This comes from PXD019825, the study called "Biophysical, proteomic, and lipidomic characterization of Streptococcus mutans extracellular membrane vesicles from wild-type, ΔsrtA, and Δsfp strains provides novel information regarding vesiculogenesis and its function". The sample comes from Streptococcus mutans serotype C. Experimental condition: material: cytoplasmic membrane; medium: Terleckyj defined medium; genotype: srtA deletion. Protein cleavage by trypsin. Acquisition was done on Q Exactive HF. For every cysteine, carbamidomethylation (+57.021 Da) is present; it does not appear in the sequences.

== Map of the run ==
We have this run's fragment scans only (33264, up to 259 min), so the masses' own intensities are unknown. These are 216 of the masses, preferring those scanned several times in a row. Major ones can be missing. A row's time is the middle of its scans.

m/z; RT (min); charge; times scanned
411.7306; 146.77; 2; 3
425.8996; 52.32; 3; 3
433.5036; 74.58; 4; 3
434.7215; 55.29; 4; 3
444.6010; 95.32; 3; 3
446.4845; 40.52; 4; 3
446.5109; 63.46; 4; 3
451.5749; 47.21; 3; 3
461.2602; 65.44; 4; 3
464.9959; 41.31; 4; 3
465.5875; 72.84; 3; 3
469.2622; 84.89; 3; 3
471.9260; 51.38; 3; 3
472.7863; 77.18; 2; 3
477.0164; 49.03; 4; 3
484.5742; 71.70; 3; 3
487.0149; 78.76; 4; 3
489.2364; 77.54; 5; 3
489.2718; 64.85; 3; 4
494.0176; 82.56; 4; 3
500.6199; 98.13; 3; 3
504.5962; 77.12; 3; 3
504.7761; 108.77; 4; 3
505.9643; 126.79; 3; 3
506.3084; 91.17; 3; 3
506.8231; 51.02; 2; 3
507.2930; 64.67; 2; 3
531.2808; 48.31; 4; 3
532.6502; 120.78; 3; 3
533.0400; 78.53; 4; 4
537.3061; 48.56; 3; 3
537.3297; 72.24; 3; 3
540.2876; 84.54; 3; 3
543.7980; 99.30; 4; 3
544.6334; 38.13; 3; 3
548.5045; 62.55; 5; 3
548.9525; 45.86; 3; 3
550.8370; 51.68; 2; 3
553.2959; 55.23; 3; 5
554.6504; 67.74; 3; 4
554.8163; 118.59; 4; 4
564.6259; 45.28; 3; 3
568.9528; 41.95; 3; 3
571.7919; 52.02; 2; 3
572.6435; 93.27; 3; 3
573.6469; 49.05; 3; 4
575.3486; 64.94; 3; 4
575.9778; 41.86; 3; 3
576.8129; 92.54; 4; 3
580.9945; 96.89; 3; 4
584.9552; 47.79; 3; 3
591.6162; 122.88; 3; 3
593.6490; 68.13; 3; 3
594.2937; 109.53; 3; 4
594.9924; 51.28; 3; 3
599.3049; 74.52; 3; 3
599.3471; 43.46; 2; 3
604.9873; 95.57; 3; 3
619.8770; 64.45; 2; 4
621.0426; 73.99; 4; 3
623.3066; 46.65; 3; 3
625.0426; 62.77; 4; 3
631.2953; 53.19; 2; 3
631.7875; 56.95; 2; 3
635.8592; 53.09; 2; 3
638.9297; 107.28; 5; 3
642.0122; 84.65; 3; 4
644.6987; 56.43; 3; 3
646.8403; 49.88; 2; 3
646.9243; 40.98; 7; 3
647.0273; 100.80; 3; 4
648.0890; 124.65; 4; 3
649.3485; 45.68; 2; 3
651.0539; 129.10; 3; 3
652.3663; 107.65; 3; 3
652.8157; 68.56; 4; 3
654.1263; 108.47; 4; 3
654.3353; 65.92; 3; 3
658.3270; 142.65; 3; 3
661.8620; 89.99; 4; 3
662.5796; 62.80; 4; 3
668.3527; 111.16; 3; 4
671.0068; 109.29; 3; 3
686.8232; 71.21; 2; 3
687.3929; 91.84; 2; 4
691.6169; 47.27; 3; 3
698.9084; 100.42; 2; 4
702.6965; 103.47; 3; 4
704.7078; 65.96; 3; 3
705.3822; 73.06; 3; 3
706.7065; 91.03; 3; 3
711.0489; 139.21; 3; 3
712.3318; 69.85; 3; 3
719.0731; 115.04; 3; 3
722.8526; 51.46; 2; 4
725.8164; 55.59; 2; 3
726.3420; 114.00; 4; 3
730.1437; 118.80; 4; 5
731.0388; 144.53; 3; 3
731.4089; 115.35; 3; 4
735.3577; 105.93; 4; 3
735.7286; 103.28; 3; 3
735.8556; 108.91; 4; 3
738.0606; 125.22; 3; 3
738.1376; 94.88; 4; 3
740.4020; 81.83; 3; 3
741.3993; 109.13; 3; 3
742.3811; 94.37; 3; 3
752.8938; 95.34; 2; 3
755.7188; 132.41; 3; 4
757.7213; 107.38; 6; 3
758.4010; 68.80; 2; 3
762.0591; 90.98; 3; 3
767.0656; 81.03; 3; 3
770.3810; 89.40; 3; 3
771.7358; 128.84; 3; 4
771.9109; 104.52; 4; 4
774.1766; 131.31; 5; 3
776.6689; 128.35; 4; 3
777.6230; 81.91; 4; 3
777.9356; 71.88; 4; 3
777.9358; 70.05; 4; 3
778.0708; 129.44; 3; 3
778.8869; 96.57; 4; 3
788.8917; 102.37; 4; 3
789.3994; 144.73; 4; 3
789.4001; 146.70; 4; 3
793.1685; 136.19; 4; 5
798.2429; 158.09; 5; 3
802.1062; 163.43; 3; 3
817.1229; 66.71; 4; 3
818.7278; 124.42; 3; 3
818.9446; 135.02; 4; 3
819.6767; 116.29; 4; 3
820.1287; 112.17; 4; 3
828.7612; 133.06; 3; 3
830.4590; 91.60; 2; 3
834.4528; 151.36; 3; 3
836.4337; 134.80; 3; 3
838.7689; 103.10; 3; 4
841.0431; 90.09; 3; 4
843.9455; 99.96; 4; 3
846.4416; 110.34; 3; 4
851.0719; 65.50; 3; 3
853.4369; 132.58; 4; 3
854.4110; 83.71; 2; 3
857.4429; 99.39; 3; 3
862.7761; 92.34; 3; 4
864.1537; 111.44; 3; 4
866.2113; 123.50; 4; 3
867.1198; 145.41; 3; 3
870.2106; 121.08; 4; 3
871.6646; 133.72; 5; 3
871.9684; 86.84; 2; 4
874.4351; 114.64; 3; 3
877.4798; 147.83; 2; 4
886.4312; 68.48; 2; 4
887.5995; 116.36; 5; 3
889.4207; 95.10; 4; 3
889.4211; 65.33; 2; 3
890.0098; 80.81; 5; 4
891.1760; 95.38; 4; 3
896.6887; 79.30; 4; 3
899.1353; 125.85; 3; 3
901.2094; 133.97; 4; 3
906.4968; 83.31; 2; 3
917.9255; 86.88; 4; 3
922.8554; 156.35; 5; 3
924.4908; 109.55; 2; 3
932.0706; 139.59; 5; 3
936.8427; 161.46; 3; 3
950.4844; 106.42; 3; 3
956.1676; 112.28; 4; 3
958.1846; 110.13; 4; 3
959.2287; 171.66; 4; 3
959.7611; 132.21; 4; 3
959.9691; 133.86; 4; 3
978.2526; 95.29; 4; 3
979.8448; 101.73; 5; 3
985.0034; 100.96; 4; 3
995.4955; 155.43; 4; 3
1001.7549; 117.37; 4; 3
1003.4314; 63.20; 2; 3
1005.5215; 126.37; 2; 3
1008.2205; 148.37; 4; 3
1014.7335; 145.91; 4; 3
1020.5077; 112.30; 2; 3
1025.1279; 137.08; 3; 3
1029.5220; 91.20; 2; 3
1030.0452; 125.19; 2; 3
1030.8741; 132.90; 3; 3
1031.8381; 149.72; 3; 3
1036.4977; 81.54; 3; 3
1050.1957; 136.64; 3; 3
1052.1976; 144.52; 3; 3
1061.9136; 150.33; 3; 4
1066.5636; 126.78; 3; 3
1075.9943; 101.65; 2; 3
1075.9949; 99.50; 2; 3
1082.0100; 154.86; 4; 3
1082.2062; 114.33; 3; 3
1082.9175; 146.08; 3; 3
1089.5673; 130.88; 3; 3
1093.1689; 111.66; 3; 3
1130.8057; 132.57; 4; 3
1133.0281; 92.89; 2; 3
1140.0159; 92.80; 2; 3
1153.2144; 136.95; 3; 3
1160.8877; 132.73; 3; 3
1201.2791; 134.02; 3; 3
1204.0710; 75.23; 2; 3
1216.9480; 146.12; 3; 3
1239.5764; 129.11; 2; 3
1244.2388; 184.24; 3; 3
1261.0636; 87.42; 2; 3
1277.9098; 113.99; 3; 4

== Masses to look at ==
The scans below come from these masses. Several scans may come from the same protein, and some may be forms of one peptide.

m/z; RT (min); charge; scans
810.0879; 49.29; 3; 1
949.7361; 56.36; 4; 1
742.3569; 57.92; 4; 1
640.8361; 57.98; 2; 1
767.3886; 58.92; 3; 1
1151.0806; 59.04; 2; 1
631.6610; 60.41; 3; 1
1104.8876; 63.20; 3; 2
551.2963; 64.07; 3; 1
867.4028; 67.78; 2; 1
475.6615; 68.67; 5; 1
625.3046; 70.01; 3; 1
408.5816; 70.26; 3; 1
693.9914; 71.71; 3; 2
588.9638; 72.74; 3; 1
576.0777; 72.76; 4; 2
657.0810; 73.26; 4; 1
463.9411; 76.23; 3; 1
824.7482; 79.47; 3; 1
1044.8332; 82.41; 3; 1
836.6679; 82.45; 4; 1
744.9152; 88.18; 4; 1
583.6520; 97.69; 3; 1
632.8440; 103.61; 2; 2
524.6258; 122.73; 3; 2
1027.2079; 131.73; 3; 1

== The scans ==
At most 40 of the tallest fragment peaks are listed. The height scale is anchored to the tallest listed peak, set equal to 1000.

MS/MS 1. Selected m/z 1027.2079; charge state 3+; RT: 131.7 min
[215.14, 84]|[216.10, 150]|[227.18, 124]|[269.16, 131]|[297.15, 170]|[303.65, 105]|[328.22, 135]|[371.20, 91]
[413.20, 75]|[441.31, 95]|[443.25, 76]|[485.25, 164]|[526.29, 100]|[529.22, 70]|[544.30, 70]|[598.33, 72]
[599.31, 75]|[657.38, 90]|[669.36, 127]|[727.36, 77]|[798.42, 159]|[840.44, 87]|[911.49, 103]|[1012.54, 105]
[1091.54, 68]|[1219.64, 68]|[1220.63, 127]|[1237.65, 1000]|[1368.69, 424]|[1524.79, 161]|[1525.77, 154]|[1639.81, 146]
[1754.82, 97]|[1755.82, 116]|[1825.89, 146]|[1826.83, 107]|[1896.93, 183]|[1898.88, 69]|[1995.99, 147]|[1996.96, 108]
Top hit: GASVTDITILIVAADDGVMPQTIEAINHSK
Confidence: 99%
Competing matches: none
What each peak is: y(3) (371.20), y(4) (485.25), y(5) (598.33), y(6) (669.36), y(7) (798.42), y(8) (911.49), y(9) (1012.54), y(11) (1237.65), y(12) (1368.69), y(14) (1524.79), y(15) (1639.81), y(16) (1754.82), y(17) (1825.89), y(18) (1896.93), y(19) (1995.99), b(3) (216.10), y(11)-H2O (1219.64), y(11)-NH3 (1220.63), b(4)-H2O (297.15), b(8)-H2O (727.36), b(9)-H2O (840.44), int(IT) (215.14), int(IL) (227.18), int(ITI) (328.22), int(ITIL) (441.31), int(DITI) (443.25), y(16) 13C (1755.82)

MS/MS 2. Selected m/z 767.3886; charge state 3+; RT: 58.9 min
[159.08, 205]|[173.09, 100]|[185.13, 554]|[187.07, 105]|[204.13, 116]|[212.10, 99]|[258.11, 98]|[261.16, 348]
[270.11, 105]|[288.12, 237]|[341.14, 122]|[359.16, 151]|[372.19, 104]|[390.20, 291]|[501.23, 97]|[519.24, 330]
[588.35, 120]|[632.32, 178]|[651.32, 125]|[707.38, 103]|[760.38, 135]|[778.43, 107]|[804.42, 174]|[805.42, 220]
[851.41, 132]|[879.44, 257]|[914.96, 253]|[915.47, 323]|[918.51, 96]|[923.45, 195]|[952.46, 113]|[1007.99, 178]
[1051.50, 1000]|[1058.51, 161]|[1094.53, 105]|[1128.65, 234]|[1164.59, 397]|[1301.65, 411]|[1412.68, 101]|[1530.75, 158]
Top hit: IATGEAGGITQHIGAYQIEEGGK
Confidence: 99%
Competing matches: none
What each peak is: y(2) (204.13), y(3) (261.16), y(4) (390.20), y(5) (519.24), y(6) (632.32), y(7) (760.38), y(8) (923.45), y(10) (1051.50), y(11) (1164.59), y(12) (1301.65), y(12) 2+ (651.32), y(14) (1530.75), y(17) 2+ (879.44), y(18) 2+ (914.96), y(20) 2+ (1007.99), y(21) 2+ (1058.51), b(2) (185.13), y(4)-H2O (372.19), y(5)-H2O (501.23), y(13)-NH3 (1412.68), int(TG) (159.08), int(AT) (173.09), int(GE) (187.07), int(GEA) (258.11), int(TGE-H2O) (270.11), int(TGE) (288.12), int(ATGE) (359.16), y(18) 2+ 13C (915.47)

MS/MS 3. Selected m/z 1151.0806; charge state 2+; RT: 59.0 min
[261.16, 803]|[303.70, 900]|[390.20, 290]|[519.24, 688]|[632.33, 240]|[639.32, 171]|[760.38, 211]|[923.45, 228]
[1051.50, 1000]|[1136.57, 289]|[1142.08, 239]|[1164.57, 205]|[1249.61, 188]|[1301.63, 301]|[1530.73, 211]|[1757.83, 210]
Top hit: IATGEAGGITQHIGAYQIEEGGK at M+1
Confidence: 90%
Competing matches: none
What each peak is: y(3) (261.16), y(4) (390.20), y(5) (519.24), y(6) (632.33), y(7) (760.38), y(8) (923.45), y(10) (1051.50), y(12) (1301.63), y(14) (1530.73), b(12) (1136.57), b(8)-H2O (639.32), precursor-NH3 2+ (1142.08)

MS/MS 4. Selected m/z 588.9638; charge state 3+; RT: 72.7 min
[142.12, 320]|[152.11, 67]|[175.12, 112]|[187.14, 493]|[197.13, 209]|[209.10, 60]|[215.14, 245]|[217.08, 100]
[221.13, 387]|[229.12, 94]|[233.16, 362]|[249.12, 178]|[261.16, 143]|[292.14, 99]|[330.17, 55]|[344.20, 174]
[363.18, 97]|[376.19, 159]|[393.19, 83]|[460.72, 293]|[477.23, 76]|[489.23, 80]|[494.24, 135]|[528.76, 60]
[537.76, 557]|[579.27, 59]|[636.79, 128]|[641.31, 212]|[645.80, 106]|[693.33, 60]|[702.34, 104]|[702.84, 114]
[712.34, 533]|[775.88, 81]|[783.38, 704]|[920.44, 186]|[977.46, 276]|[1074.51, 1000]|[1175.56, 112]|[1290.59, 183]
Top hit: ITFLDTPGHAAFTSMR
Confidence: 99%
Competing matches: none
What each peak is: y(1) (175.12), y(3) (393.19), y(4) (494.24), y(5) (641.31), y(6) (712.34), y(7) (783.38), y(8) (920.44), y(8) 2+ (460.72), y(9) (977.46), y(9) 2+ (489.23), y(10) (1074.51), y(10) 2+ (537.76), y(11) (1175.56), y(12) (1290.59), y(12) 2+ (645.80), y(13) 2+ (702.34), y(14) 2+ (775.88), b(2) (215.14), y(10)-H2O 2+ (528.76), y(12)-H2O 2+ (636.79), y(13)-H2O 2+ (693.33), b(2)-H2O (197.13), b(3)-H2O (344.20), a(2) (187.14), int(HA) (209.10), int(DT) (217.08), int(TF-CO) (221.13), int(LD) (229.12), int(FL-CO) (233.16), int(TF) (249.12), int(FL) (261.16), int(PGH) (292.14), int(LDT) (330.17), int(PGHA) (363.18), int(FLD) (376.19), int(TFLD) (477.23), y(13) 2+ 13C (702.84)

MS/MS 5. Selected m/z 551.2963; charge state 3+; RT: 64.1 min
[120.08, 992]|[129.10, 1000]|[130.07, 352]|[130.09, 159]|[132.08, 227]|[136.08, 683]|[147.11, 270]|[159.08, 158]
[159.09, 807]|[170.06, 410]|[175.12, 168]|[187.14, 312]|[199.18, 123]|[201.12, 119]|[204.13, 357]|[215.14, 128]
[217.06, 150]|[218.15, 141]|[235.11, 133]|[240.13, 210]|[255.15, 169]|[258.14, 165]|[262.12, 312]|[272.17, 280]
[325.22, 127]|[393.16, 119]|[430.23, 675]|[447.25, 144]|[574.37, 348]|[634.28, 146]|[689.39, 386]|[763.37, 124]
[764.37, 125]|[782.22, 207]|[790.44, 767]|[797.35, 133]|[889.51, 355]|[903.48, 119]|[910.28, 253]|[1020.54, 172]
Top hit: VGTIGGFMVTN[+0.9840]GKITR
Confidence: 90%
Competing matches: none
What each peak is: y(1) (175.12), y(5) (574.37), y(6) (689.39), y(7) (790.44), y(8) (889.51), y(9) (1020.54), b(3) (258.14), b(8) (763.37), b(3)-H2O (240.13), a(2) (129.10), int(GGF) (262.12), int(GGFM) (393.16), F immonium (120.08)

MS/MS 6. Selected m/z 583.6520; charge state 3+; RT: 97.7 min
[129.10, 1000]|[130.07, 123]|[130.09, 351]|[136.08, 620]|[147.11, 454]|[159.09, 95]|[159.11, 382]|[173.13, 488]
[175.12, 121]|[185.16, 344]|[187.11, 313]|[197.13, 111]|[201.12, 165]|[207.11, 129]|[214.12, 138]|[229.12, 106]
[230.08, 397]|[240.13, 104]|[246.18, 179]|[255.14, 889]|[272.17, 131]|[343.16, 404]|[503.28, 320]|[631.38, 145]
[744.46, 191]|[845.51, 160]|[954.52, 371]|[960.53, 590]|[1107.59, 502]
Top hit: VSLDNLFDTLKAGEVK
Confidence: 99%
Competing matches: none
What each peak is: y(1) (147.11), y(2) (246.18), y(5) (503.28), y(6) (631.38), y(7) (744.46), y(8) (845.51), y(9) (960.53), y(10) (1107.59), b(2) (187.11), y(1)-H2O (129.10), y(1)-NH3 (130.09), a(2) (159.11), int(LDN) (343.16)

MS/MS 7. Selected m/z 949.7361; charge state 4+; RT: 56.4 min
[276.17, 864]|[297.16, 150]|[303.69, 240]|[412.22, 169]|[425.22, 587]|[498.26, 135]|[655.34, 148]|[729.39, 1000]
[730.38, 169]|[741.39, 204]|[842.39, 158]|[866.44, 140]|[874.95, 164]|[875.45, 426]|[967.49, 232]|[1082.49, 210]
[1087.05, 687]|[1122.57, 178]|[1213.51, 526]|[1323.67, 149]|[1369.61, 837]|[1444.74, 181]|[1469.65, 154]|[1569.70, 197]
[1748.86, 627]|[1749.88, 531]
Top hit: LNQKEQPTVEAAATAAPQAQPQTVEQVTHPAAVDTR
Confidence: 90%
Competing matches: none
What each peak is: y(2) (276.17), y(7) (729.39), y(8) (866.44), y(9) (967.49), y(12) (1323.67), y(16) 2+ (874.95), y(20) 2+ (1087.05), y(21) 2+ (1122.57), b(6) (741.39), b(12) 2+ (655.34), y(8)-NH3 2+ (425.22), int(APQ) (297.16)

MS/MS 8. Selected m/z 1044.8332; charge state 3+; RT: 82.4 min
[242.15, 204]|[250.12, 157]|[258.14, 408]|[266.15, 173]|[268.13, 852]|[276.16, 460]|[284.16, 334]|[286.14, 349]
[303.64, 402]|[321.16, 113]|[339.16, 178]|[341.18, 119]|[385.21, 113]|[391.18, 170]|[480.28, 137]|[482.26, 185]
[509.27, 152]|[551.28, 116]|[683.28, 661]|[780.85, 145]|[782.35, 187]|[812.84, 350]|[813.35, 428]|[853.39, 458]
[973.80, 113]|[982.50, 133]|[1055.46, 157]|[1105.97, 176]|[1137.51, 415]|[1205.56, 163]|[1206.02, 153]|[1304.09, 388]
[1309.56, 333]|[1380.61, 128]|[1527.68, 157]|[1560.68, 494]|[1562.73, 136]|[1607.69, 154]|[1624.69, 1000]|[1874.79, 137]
Top hit: VAAPSTPVSITGLNEAPM[+15.9949]AGDHFAVYEDEK
Confidence: 90%
Competing matches: none
What each peak is: y(2) (276.16), y(3) (391.18), y(5) (683.28), y(6) (782.35), y(7) (853.39), y(9) (1137.51), y(11) (1309.56), y(12) (1380.61), y(14) (1624.69), y(14) 2+ (812.84), y(22) 2+ (1205.56), b(3) (242.15), y(2)-H2O (258.14), y(14)-NH3 (1607.69), y(14)-CH4SO 2+ (780.85), b(6)-H2O (509.27), int(PVS-H2O) (266.15), int(PST-H2O) (268.13), int(PVS) (284.16), int(PST) (286.14), int(STPV) (385.21), int(PSTPV) (482.26), y(14) 2+ 13C (813.35)

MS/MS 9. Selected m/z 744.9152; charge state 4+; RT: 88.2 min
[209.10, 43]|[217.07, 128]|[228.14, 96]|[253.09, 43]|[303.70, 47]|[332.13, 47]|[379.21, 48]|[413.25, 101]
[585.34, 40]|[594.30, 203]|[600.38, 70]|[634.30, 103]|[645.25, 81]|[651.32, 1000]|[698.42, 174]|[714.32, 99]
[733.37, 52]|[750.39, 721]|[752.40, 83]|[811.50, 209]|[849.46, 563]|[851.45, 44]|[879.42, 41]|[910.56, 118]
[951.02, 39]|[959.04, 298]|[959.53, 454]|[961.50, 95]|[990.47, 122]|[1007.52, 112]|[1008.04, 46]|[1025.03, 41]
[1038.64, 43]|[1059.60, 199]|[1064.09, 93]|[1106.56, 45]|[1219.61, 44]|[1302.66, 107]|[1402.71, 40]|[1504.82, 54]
Top hit: GKGAVATLLVQQGTLHVQDPIVVGNTFGR at M+1
Confidence: 85%
Competing matches: none
What each peak is: y(3) (379.21), y(5) (594.30), y(6) (651.32), y(7) (750.39), y(8) (849.46), y(10) (1059.60), y(12) (1302.66), b(5) (413.25), b(7) (585.34), b(8) (698.42), b(9) (811.50), b(10) (910.56), b(11) (1038.64), b(19) 2+ (959.04), b(21) 2+ (1064.09), y(6)-NH3 (634.30), y(7)-NH3 (733.37), y(19)-NH3 2+ (1025.03), int(VQ) (228.14), b(19) 2+ 13C (959.53)

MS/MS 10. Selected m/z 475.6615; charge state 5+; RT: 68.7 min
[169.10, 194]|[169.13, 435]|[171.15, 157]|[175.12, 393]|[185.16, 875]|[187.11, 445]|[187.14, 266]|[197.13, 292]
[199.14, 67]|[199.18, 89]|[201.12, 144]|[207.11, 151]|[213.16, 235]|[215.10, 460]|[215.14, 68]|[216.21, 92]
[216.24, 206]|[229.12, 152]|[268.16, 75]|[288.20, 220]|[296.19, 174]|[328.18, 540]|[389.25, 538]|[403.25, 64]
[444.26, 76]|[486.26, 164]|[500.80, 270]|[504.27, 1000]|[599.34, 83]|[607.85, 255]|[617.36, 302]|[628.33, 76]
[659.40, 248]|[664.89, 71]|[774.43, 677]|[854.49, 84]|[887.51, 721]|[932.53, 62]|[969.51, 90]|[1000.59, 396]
Top hit: APVVTIMGHVDHGKTTLLDTLR
Confidence: 90%
Competing matches: none
What each peak is: y(1) (175.12), y(2) (288.20), y(3) (389.25), y(4) (504.27), y(5) (617.36), y(8) (932.53), b(2) (169.10), b(3) (268.16), y(4)-H2O (486.26), int(PVV) (296.19)
Probable second peptide in the scan: VLDVLLDGEKVVK, charge 3, m/z 476.29; its peaks: b(2) (213.16), b(3) (328.18), y(6) (659.40), y(7) (774.43), y(8) (887.51), y(9) (1000.59)

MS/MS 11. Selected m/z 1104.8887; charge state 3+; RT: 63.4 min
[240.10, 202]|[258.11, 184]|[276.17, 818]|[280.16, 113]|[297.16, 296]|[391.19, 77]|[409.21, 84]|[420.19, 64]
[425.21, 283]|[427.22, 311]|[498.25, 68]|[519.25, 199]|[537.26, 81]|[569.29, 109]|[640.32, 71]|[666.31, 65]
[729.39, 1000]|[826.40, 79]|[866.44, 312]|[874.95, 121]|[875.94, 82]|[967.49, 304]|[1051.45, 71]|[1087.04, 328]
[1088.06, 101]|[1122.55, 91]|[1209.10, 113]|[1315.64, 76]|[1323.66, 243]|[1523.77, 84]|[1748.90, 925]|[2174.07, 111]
Compared with scan 7, this peptide measures about 483.27 Da lighter. Shared peaks include scan 7's y(2), y(7), y(8), y(9), y(12), y(16) 2+, y(20) 2+ and y(21) 2+.
Top hit: EQPTVEAAATAAPQAQPQTVEQVTHPAAVDTR
Confidence: 90%
Competing matches: none
What each peak is: y(2) (276.17), y(3) (391.19), y(7) (729.39), y(8) (866.44), y(9) (967.49), y(12) (1323.66), y(14) (1523.77), y(16) (1748.90), y(16) 2+ (874.95), y(20) 2+ (1087.04), y(21) 2+ (1122.55), b(2) (258.11), b(8) (826.40), y(8)-NH3 2+ (425.21), b(2)-H2O (240.10), b(5)-H2O (537.26), b(6)-H2O (666.31), int(APQ) (297.16), int(PTVE) (427.22), int(PTVEA) (498.25), int(PTVEAA) (569.29)

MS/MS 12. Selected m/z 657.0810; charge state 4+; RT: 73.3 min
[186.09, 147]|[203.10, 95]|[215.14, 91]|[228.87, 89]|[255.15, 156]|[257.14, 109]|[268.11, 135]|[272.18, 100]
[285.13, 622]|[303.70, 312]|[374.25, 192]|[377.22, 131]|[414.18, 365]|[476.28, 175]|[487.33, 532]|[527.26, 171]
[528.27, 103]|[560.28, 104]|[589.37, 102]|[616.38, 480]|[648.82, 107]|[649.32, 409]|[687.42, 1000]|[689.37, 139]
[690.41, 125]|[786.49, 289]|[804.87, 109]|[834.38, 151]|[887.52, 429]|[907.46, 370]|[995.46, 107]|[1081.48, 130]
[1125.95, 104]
Top hit: FHELPKEFEYTEGMTVAEIAKR
Confidence: 90%
Competing matches: none
What each peak is: y(3) (374.25), y(4) (487.33), y(5) (616.38), y(6) (687.42), y(7) (786.49), y(8) (887.52), b(2) (285.13), b(3) (414.18), b(4) (527.26), a(2) (257.14)
Probable second peptide in the scan: VTDPIM[+15.9949]ASTMGCTLVTTR, charge 3, m/z 657.32; its peaks: y(3) (377.22), y(4) (476.28), y(5) (589.37), y(6) (690.41)

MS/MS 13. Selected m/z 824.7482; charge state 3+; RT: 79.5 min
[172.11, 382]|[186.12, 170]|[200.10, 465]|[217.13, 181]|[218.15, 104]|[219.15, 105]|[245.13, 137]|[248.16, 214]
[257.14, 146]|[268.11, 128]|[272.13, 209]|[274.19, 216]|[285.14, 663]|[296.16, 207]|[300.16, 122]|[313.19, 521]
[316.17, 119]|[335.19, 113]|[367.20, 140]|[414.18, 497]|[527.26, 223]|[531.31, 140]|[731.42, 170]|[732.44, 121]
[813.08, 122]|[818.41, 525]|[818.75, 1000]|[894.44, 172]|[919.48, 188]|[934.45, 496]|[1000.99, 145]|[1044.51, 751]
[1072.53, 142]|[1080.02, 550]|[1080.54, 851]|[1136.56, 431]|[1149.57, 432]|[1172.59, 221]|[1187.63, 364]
Top hit: FHELPKEFEYTEGMTVAEIAK at M+3
Confidence: 90%
Competing matches: none
What each peak is: y(2) (218.15), y(5) (531.31), y(7) (731.42), y(9) (919.48), y(11) (1149.57), b(2) (285.14), b(3) (414.18), b(4) (527.26), a(2) (257.14), int(VAE) (300.16)

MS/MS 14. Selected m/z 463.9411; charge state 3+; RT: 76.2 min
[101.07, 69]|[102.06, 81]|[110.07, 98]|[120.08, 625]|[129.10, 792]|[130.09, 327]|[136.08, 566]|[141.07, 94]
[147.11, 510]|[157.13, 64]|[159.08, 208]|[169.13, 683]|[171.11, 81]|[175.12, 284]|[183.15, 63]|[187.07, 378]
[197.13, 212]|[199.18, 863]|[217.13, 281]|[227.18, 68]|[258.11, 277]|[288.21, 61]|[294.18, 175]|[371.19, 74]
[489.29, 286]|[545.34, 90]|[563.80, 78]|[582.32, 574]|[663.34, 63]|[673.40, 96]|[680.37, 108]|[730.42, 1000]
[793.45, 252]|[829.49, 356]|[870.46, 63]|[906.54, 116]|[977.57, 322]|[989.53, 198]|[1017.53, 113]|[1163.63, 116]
Top hit: IIGEALIRETFK
Confidence: 99%
Competing matches: none
What each peak is: y(1) (147.11), y(2) (294.18), y(5) (680.37), y(6) (793.45), y(7) (906.54), y(8) (977.57), y(8) 2+ (489.29), y(10) (1163.63), y(10) 2+ (582.32), b(2) (227.18), y(1)-H2O (129.10), y(1)-NH3 (130.09), y(5)-NH3 (663.34), a(2) (199.18), int(GE-CO) (159.08), int(IG) (171.11), int(GE) (187.07), int(GEA) (258.11), int(IGEA) (371.19), E immonium (102.06), F immonium (120.08)

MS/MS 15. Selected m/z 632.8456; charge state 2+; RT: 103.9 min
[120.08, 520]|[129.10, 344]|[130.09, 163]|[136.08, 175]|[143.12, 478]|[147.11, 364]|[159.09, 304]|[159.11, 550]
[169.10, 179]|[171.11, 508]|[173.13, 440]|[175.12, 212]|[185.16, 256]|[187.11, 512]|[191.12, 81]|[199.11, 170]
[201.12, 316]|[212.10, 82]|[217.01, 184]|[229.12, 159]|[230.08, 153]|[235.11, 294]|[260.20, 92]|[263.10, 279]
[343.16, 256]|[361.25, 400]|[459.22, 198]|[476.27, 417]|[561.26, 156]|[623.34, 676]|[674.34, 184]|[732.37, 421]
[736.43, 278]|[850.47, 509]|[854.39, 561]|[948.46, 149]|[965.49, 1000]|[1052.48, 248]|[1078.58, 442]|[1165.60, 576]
Against scan 6, this peptide measures about 484.26 Da lighter. Shared peaks include scan 6's b(2) and y(1). Shifted by that mass: scan 6's y(7) to 260.20 (y(2) here), y(8) to 361.25 (y(3) here), y(9) to 476.27 (y(4) here), y(10) to 623.34 (y(5) here).
Top hit: VSLDNLFDTLK
Confidence: 99%
Competing matches: none
What each peak is: y(1) (147.11), y(2) (260.20), y(3) (361.25), y(4) (476.27), y(5) (623.34), y(6) (736.43), y(7) (850.47), y(8) (965.49), y(9) (1078.58), y(10) (1165.60), b(2) (187.11), y(1)-H2O (129.10), y(1)-NH3 (130.09), b(2)-H2O (169.10), a(2) (159.11), int(SL-CO) (173.13), int(SL) (201.12), int(LD) (229.12), int(DN) (230.08), int(FD-CO) (235.11), int(FD) (263.10), int(LDN) (343.16), F immonium (120.08)

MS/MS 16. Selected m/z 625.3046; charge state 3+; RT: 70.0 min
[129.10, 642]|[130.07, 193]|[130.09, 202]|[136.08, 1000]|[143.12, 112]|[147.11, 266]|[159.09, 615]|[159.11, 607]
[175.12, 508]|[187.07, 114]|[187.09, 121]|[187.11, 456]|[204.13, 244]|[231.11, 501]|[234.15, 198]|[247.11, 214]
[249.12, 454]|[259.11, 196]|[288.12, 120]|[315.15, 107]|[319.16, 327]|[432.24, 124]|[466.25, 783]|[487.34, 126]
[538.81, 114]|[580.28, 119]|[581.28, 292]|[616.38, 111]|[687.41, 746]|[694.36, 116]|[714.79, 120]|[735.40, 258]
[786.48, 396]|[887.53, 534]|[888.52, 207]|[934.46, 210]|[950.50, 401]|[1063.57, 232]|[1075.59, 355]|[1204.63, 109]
Against scan 12, this peptide measures about 751.40 Da lighter. The peaks in common include that scan's y(4), y(5), y(6), y(7) and y(8).
Top hit: EFEYTEGMTVAEIAKR
Confidence: 99%
Competing matches: none
What each peak is: y(1) (175.12), y(4) (487.34), y(5) (616.38), y(6) (687.41), y(7) (786.48), y(8) (887.53), y(10) (1075.59), y(11) (1204.63), b(2)-H2O (259.11), a(2) (249.12), int(TEG) (288.12), Y immonium (136.08)

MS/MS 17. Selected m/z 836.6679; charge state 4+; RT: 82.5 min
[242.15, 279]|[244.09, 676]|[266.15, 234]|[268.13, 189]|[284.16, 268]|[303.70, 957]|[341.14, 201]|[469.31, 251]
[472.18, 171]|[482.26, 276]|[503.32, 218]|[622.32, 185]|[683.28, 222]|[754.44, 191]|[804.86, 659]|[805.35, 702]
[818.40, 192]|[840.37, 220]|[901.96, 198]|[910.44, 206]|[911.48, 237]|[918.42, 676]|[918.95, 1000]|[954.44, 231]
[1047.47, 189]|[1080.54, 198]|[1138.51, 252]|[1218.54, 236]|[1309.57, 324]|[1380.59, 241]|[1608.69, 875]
Against scan 8, this peptide measures about 211.16 Da heavier. Recurring here: scan 8's y(5), y(11) and y(12).
Top hit: VKVAAPSTPVSITGLNEAPMAGDHFAVYEDEK
Confidence: 60%
Competing matches: none
What each peak is: y(5) (683.28), y(11) (1309.57), y(12) (1380.59), y(14) (1608.69), y(14) 2+ (804.86), y(15) 2+ (840.37), b(5) (469.31), b(8) (754.44), int(VAA) (242.15), int(AGD) (244.09), int(PVS-H2O) (266.15), int(PVS) (284.16), int(PMAGD) (472.18), int(PSTPV) (482.26)

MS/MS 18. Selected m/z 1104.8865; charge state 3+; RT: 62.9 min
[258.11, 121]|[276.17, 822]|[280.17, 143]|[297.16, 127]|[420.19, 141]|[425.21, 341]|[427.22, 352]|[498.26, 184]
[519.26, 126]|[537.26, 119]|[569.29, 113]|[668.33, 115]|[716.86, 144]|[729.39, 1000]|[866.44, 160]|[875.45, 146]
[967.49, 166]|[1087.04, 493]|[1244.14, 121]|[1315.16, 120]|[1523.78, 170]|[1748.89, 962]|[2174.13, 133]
The same precursor as scan 11. Recurring here: scan 11's b(2), y(2), y(7), y(8), y(9), y(14), y(16) and y(20) 2+.
Top hit: EQPTVEAAATAAPQAQPQTVEQVTHPAAVDTR
Confidence: 90%
Competing matches: none
What each peak is: y(2) (276.17), y(7) (729.39), y(8) (866.44), y(9) (967.49), y(14) (1523.78), y(16) (1748.89), y(20) 2+ (1087.04), y(24) 2+ (1244.14), y(26) 2+ (1315.16), b(2) (258.11), y(8)-NH3 2+ (425.21), b(5)-H2O (537.26), int(APQ) (297.16), int(PTVE) (427.22), int(PTVEAA) (569.29)

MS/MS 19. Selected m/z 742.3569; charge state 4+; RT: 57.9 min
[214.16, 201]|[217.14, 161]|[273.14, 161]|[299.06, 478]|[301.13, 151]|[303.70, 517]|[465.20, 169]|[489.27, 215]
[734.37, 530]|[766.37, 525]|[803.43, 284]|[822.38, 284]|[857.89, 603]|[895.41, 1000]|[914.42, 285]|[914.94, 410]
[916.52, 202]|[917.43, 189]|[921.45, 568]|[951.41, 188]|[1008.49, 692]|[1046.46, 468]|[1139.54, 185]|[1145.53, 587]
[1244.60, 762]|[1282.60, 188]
Top hit: HYKDDVKEVGN[+0.9840]GQEGGLMIENYNDIK
Confidence: 80%
Competing matches: none
What each peak is: y(4) (489.27), y(6) (766.37), y(7) (895.41), y(8) (1008.49), y(9) (1139.54), b(2) (301.13), b(16) 2+ (857.89), b(17) 2+ (914.42), y(21)-H2O 2+ (1145.53), a(2) (273.14)

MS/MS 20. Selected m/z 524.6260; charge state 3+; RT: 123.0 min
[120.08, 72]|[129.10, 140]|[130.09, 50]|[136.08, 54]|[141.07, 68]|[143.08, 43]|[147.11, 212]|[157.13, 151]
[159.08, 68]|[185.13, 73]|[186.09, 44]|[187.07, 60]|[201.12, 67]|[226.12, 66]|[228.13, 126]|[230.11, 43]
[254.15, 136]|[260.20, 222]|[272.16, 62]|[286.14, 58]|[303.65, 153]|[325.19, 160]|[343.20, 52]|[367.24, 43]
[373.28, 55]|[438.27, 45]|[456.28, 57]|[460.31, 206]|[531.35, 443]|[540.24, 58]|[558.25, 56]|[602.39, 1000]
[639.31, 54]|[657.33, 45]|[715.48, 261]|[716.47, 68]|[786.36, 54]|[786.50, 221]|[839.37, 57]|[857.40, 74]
Top hit: ADVQGSVEALAASLLK
Confidence: 99%
Competing matches: none
What each peak is: y(1) (147.11), y(2) (260.20), y(3) (373.28), y(4) (460.31), y(5) (531.35), y(6) (602.39), y(7) (715.48), y(8) (786.50), b(2) (187.07), b(3) (286.14), b(6) (558.25), b(7) (657.33), b(8) (786.36), b(9) (857.40), y(1)-H2O (129.10), y(1)-NH3 (130.09), b(6)-H2O (540.24), b(7)-H2O (639.31), a(2) (159.08), int(AA) (143.08), int(AL-CO) (157.13), int(AL) (185.13), int(QG) (186.09), int(SL) (201.12), int(VQ) (228.13), int(AAS) (230.11), int(ASL-H2O) (254.15), int(ASL) (272.16)

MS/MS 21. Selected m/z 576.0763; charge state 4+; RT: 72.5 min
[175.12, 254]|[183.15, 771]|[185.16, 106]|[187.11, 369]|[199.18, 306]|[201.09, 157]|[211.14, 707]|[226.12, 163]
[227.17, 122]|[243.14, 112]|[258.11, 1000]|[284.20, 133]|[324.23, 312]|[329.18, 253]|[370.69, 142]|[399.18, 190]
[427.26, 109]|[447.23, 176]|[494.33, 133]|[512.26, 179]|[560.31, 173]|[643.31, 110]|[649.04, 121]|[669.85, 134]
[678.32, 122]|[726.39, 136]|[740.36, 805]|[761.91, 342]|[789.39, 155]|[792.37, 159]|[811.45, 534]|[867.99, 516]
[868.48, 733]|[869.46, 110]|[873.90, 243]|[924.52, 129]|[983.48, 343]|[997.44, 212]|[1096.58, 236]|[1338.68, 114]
Top hit: AADVPIIVAINKIDKPGANPER
Confidence: 99%
Competing matches: none
What each peak is: y(1) (175.12), y(6) (643.31), y(7) (740.36), y(7) 2+ (370.69), y(9) (983.48), y(10) (1096.58), y(12) (1338.68), y(12) 2+ (669.85), y(13) 2+ (726.39), y(14) 2+ (761.91), y(15) 2+ (811.45), y(16) 2+ (867.99), y(17) 2+ (924.52), y(18) 3+ (649.04), b(3) (258.11), int(PI-CO) (183.15), int(II-CO) (199.18), int(PI) (211.14), int(PGA) (226.12), int(II) (227.17), int(NK) (243.14), int(IVA) (284.20), int(PII) (324.23), int(PIIVA) (494.33)

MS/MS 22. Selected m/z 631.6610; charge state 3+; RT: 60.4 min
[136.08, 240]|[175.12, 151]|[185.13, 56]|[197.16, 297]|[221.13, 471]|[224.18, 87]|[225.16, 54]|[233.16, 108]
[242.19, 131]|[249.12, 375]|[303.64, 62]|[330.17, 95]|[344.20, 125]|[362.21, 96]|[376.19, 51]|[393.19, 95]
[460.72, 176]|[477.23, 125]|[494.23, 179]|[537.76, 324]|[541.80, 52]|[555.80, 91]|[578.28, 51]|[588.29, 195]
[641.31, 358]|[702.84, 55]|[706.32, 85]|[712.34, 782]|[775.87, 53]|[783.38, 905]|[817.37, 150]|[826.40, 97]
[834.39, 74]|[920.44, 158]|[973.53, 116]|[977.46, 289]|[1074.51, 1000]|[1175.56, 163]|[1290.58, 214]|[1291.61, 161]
Relative to scan 4, this peptide measures about 128.09 Da heavier. Shared peaks include scan 4's y(8), y(8) 2+, y(9), y(10), y(10) 2+, y(11), y(12) and y(14) 2+.
Top hit: KITFLDTPGHAAFTSMR
Confidence: 99%
Competing matches: none
What each peak is: y(1) (175.12), y(3) (393.19), y(4) (494.23), y(5) (641.31), y(6) (712.34), y(7) (783.38), y(8) (920.44), y(8) 2+ (460.72), y(9) (977.46), y(10) (1074.51), y(10) 2+ (537.76), y(11) (1175.56), y(11) 2+ (588.29), y(12) (1290.58), y(14) 2+ (775.87), y(15) 2+ (826.40), b(2) (242.19), b(9) (973.53), b(10) 2+ (555.80), b(2)-H2O (224.18), b(2)-NH3 (225.16), int(TF-CO) (221.13), int(TF) (249.12), int(LDT) (330.17), int(ITF-H2O) (344.20), int(ITF) (362.21), int(FLD) (376.19), int(TFLD) (477.23)

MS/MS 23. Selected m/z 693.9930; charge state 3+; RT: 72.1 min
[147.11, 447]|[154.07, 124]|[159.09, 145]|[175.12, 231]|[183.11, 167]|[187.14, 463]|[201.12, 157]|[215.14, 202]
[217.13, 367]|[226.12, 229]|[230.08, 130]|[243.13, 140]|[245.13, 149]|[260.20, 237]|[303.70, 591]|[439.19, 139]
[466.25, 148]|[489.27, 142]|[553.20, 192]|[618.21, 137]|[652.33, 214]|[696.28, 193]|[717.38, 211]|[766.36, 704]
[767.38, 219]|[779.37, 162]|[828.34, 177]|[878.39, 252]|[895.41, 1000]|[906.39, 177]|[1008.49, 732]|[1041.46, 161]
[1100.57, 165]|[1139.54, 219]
Top hit: EVGNGQEGGLMIENYNDIK
Confidence: 99%
Competing matches: none
What each peak is: y(1) (147.11), y(2) (260.20), y(4) (489.27), y(5) (652.33), y(6) (766.36), y(7) (895.41), y(8) (1008.49), y(9) (1139.54), b(9) (828.34), y(7)-NH3 (878.39), b(5)-H2O (439.19), b(7)-H2O (696.28), a(2) (201.12), int(IE-CO) (215.14), int(LM-CO) (217.13), int(ND) (230.08), int(IE) (243.13), int(LM) (245.13)

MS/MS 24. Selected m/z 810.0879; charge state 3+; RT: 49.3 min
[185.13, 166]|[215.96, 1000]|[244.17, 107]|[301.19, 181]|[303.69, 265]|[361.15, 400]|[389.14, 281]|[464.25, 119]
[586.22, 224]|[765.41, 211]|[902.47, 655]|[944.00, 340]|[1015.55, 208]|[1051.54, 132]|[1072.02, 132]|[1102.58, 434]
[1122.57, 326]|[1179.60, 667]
Relative to scan 2, this peptide measures about 128.10 Da heavier. The peaks in common include scan 2's b(2). Moved by the same mass: that scan's y(8) to 1051.54 (y(9) here), y(10) to 1179.60 (y(11) here).
Top hit: IATGEAGGITQHIGAYQIEEGGKK
Confidence: 60%
Competing matches: none
What each peak is: y(9) (1051.54), y(10) (1122.57), y(11) (1179.60), b(2) (185.13)

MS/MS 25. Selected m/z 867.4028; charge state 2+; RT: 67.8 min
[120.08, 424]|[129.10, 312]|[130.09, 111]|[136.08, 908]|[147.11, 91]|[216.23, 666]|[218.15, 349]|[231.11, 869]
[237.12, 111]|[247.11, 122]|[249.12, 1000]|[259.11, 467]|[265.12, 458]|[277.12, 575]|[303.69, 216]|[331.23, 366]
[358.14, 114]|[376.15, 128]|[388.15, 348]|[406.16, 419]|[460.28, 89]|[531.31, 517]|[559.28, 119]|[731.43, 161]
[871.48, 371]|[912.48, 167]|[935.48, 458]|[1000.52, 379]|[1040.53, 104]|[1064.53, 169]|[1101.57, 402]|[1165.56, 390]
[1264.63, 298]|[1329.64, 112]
Top hit: EFEYTEGM[+15.9949]TVAEIAK
Confidence: 99%
Competing matches: none
What each peak is: y(1) (147.11), y(2) (218.15), y(3) (331.23), y(4) (460.28), y(5) (531.31), y(7) (731.43), y(9) (935.48), y(10) (1064.53), y(11) (1165.56), b(2) (277.12), b(3) (406.16), y(1)-H2O (129.10), y(1)-NH3 (130.09), y(9)-CH4SO (871.48), y(11)-CH4SO (1101.57), y(12)-CH4SO (1264.63), b(2)-H2O (259.11), b(3)-H2O (388.15), a(2) (249.12), int(YT-CO) (237.12), int(YT-H2O) (247.11), int(YT) (265.12), F immonium (120.08), Y immonium (136.08)

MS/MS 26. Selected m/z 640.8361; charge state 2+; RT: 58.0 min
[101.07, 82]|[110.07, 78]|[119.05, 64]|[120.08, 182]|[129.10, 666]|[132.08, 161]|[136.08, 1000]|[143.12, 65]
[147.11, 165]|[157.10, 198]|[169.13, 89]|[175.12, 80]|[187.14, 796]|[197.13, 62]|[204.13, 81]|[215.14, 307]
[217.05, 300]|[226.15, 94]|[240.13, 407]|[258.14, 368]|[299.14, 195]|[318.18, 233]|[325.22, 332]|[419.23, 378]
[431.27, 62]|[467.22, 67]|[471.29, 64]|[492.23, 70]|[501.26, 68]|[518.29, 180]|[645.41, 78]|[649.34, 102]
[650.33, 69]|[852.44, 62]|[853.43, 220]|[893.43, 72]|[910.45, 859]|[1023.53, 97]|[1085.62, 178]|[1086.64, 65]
Against scan 5, the neutral mass is about 371.21 Da lighter. Recurring here: scan 5's b(3). Moved by the same mass: that scan's y(6) to 318.18 (y(3) here), y(7) to 419.23 (y(4) here), y(8) to 518.29 (y(5) here), y(9) to 649.34 (y(6) here).
Top hit: VGTIGGFMVTNGK
Confidence: 99%
Competing matches: none
What each peak is: y(1) (147.11), y(2) (204.13), y(3) (318.18), y(4) (419.23), y(5) (518.29), y(6) (649.34), y(8) (853.43), y(9) (910.45), y(10) (1023.53), b(2) (157.10), b(3) (258.14), y(9)-NH3 (893.43), b(3)-H2O (240.13), a(2) (129.10), int(TI-CO) (187.14), int(TI-H2O) (197.13), int(TI) (215.14), F immonium (120.08)

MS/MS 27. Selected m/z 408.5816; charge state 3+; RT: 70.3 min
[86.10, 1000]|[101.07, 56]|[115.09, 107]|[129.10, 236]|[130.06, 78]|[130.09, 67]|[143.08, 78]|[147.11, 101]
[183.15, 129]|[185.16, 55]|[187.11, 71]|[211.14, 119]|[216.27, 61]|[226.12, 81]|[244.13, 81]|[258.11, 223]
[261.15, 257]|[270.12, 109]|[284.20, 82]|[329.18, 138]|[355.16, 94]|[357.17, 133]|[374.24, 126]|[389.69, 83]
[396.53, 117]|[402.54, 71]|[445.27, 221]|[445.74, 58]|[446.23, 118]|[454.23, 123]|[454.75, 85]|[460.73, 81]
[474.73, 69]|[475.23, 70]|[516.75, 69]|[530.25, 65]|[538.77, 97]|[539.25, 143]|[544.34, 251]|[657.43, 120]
Top hit: AADVPIIVAINK
Confidence: 99%
Competing matches: none
What each peak is: y(1) (147.11), y(2) (261.15), y(3) (374.24), y(4) (445.27), y(5) (544.34), y(6) (657.43), b(2) (143.08), b(3) (258.11), b(4) (357.17), b(5) (454.23), y(1)-H2O (129.10), y(1)-NH3 (130.09), y(2)-NH3 (244.13), a(2) (115.09), a(4) (329.18), int(PI-CO) (183.15), int(PI) (211.14), int(IVA) (284.20), L/I immonium (86.10)

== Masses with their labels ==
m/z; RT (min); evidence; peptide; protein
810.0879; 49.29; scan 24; IATGEAGGITQHIGAYQIEEGGKK (uncertain); infB, if the peptide is right
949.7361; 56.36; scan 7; LNQKEQPTVEAAATAAPQAQPQTVEQVTHPAAVDTR; infB
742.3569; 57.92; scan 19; HYKDDVKEVGN[+0.9840]GQEGGLMIENYNDIK (uncertain); infB, if the peptide is right
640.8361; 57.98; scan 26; VGTIGGFMVTNGK; infB
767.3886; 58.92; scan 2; IATGEAGGITQHIGAYQIEEGGK; infB
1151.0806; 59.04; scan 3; IATGEAGGITQHIGAYQIEEGGK at M+1; infB
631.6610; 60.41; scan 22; KITFLDTPGHAAFTSMR; infB
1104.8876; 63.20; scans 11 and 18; EQPTVEAAATAAPQAQPQTVEQVTHPAAVDTR; infB
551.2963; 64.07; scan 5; VGTIGGFMVTN[+0.9840]GKITR; infB
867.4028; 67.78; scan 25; EFEYTEGM[+15.9949]TVAEIAK; infB
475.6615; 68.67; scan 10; APVVTIMGHVDHGKTTLLDTLR; infB
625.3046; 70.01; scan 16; EFEYTEGMTVAEIAKR; infB
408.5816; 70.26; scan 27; AADVPIIVAINK; infB
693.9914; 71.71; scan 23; EVGNGQEGGLMIENYNDIK; infB
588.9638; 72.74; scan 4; ITFLDTPGHAAFTSMR; infB
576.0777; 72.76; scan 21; AADVPIIVAINKIDKPGANPER; infB
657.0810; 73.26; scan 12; FHELPKEFEYTEGMTVAEIAKR; infB
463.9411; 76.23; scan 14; IIGEALIRETFK; infB
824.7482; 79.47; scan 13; FHELPKEFEYTEGMTVAEIAK at M+3; infB
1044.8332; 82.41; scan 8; VAAPSTPVSITGLNEAPM[+15.9949]AGDHFAVYEDEK; infB
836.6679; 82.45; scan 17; VKVAAPSTPVSITGLNEAPMAGDHFAVYEDEK (uncertain); infB, if the peptide is right
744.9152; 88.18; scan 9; GKGAVATLLVQQGTLHVQDPIVVGNTFGR at M+1; infB
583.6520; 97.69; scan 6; VSLDNLFDTLKAGEVK; infB
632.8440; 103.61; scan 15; VSLDNLFDTLK; infB
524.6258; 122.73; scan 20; ADVQGSVEALAASLLK; infB
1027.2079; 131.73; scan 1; GASVTDITILIVAADDGVMPQTIEAINHSK; infB

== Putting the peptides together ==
- Scans 1, 2, 3, 4, 5, 6, 7, 8, 9, 10, 11, 12, 13, 14, 15, 16, 18, 20, 21, 22, 23, 25, 26 and 27: 22 peptides of Translation initiation factor IF-2 (infB, Q8DVP9). These scans cover residues 224-259, 328-349, 420-441, 445-484, 487-538, 606-634, 648-677, 701-716, 724-739, 823-834, 838-853 and 883-901 of its 916 residues. Scans 17, 19 and 24 may belong here too.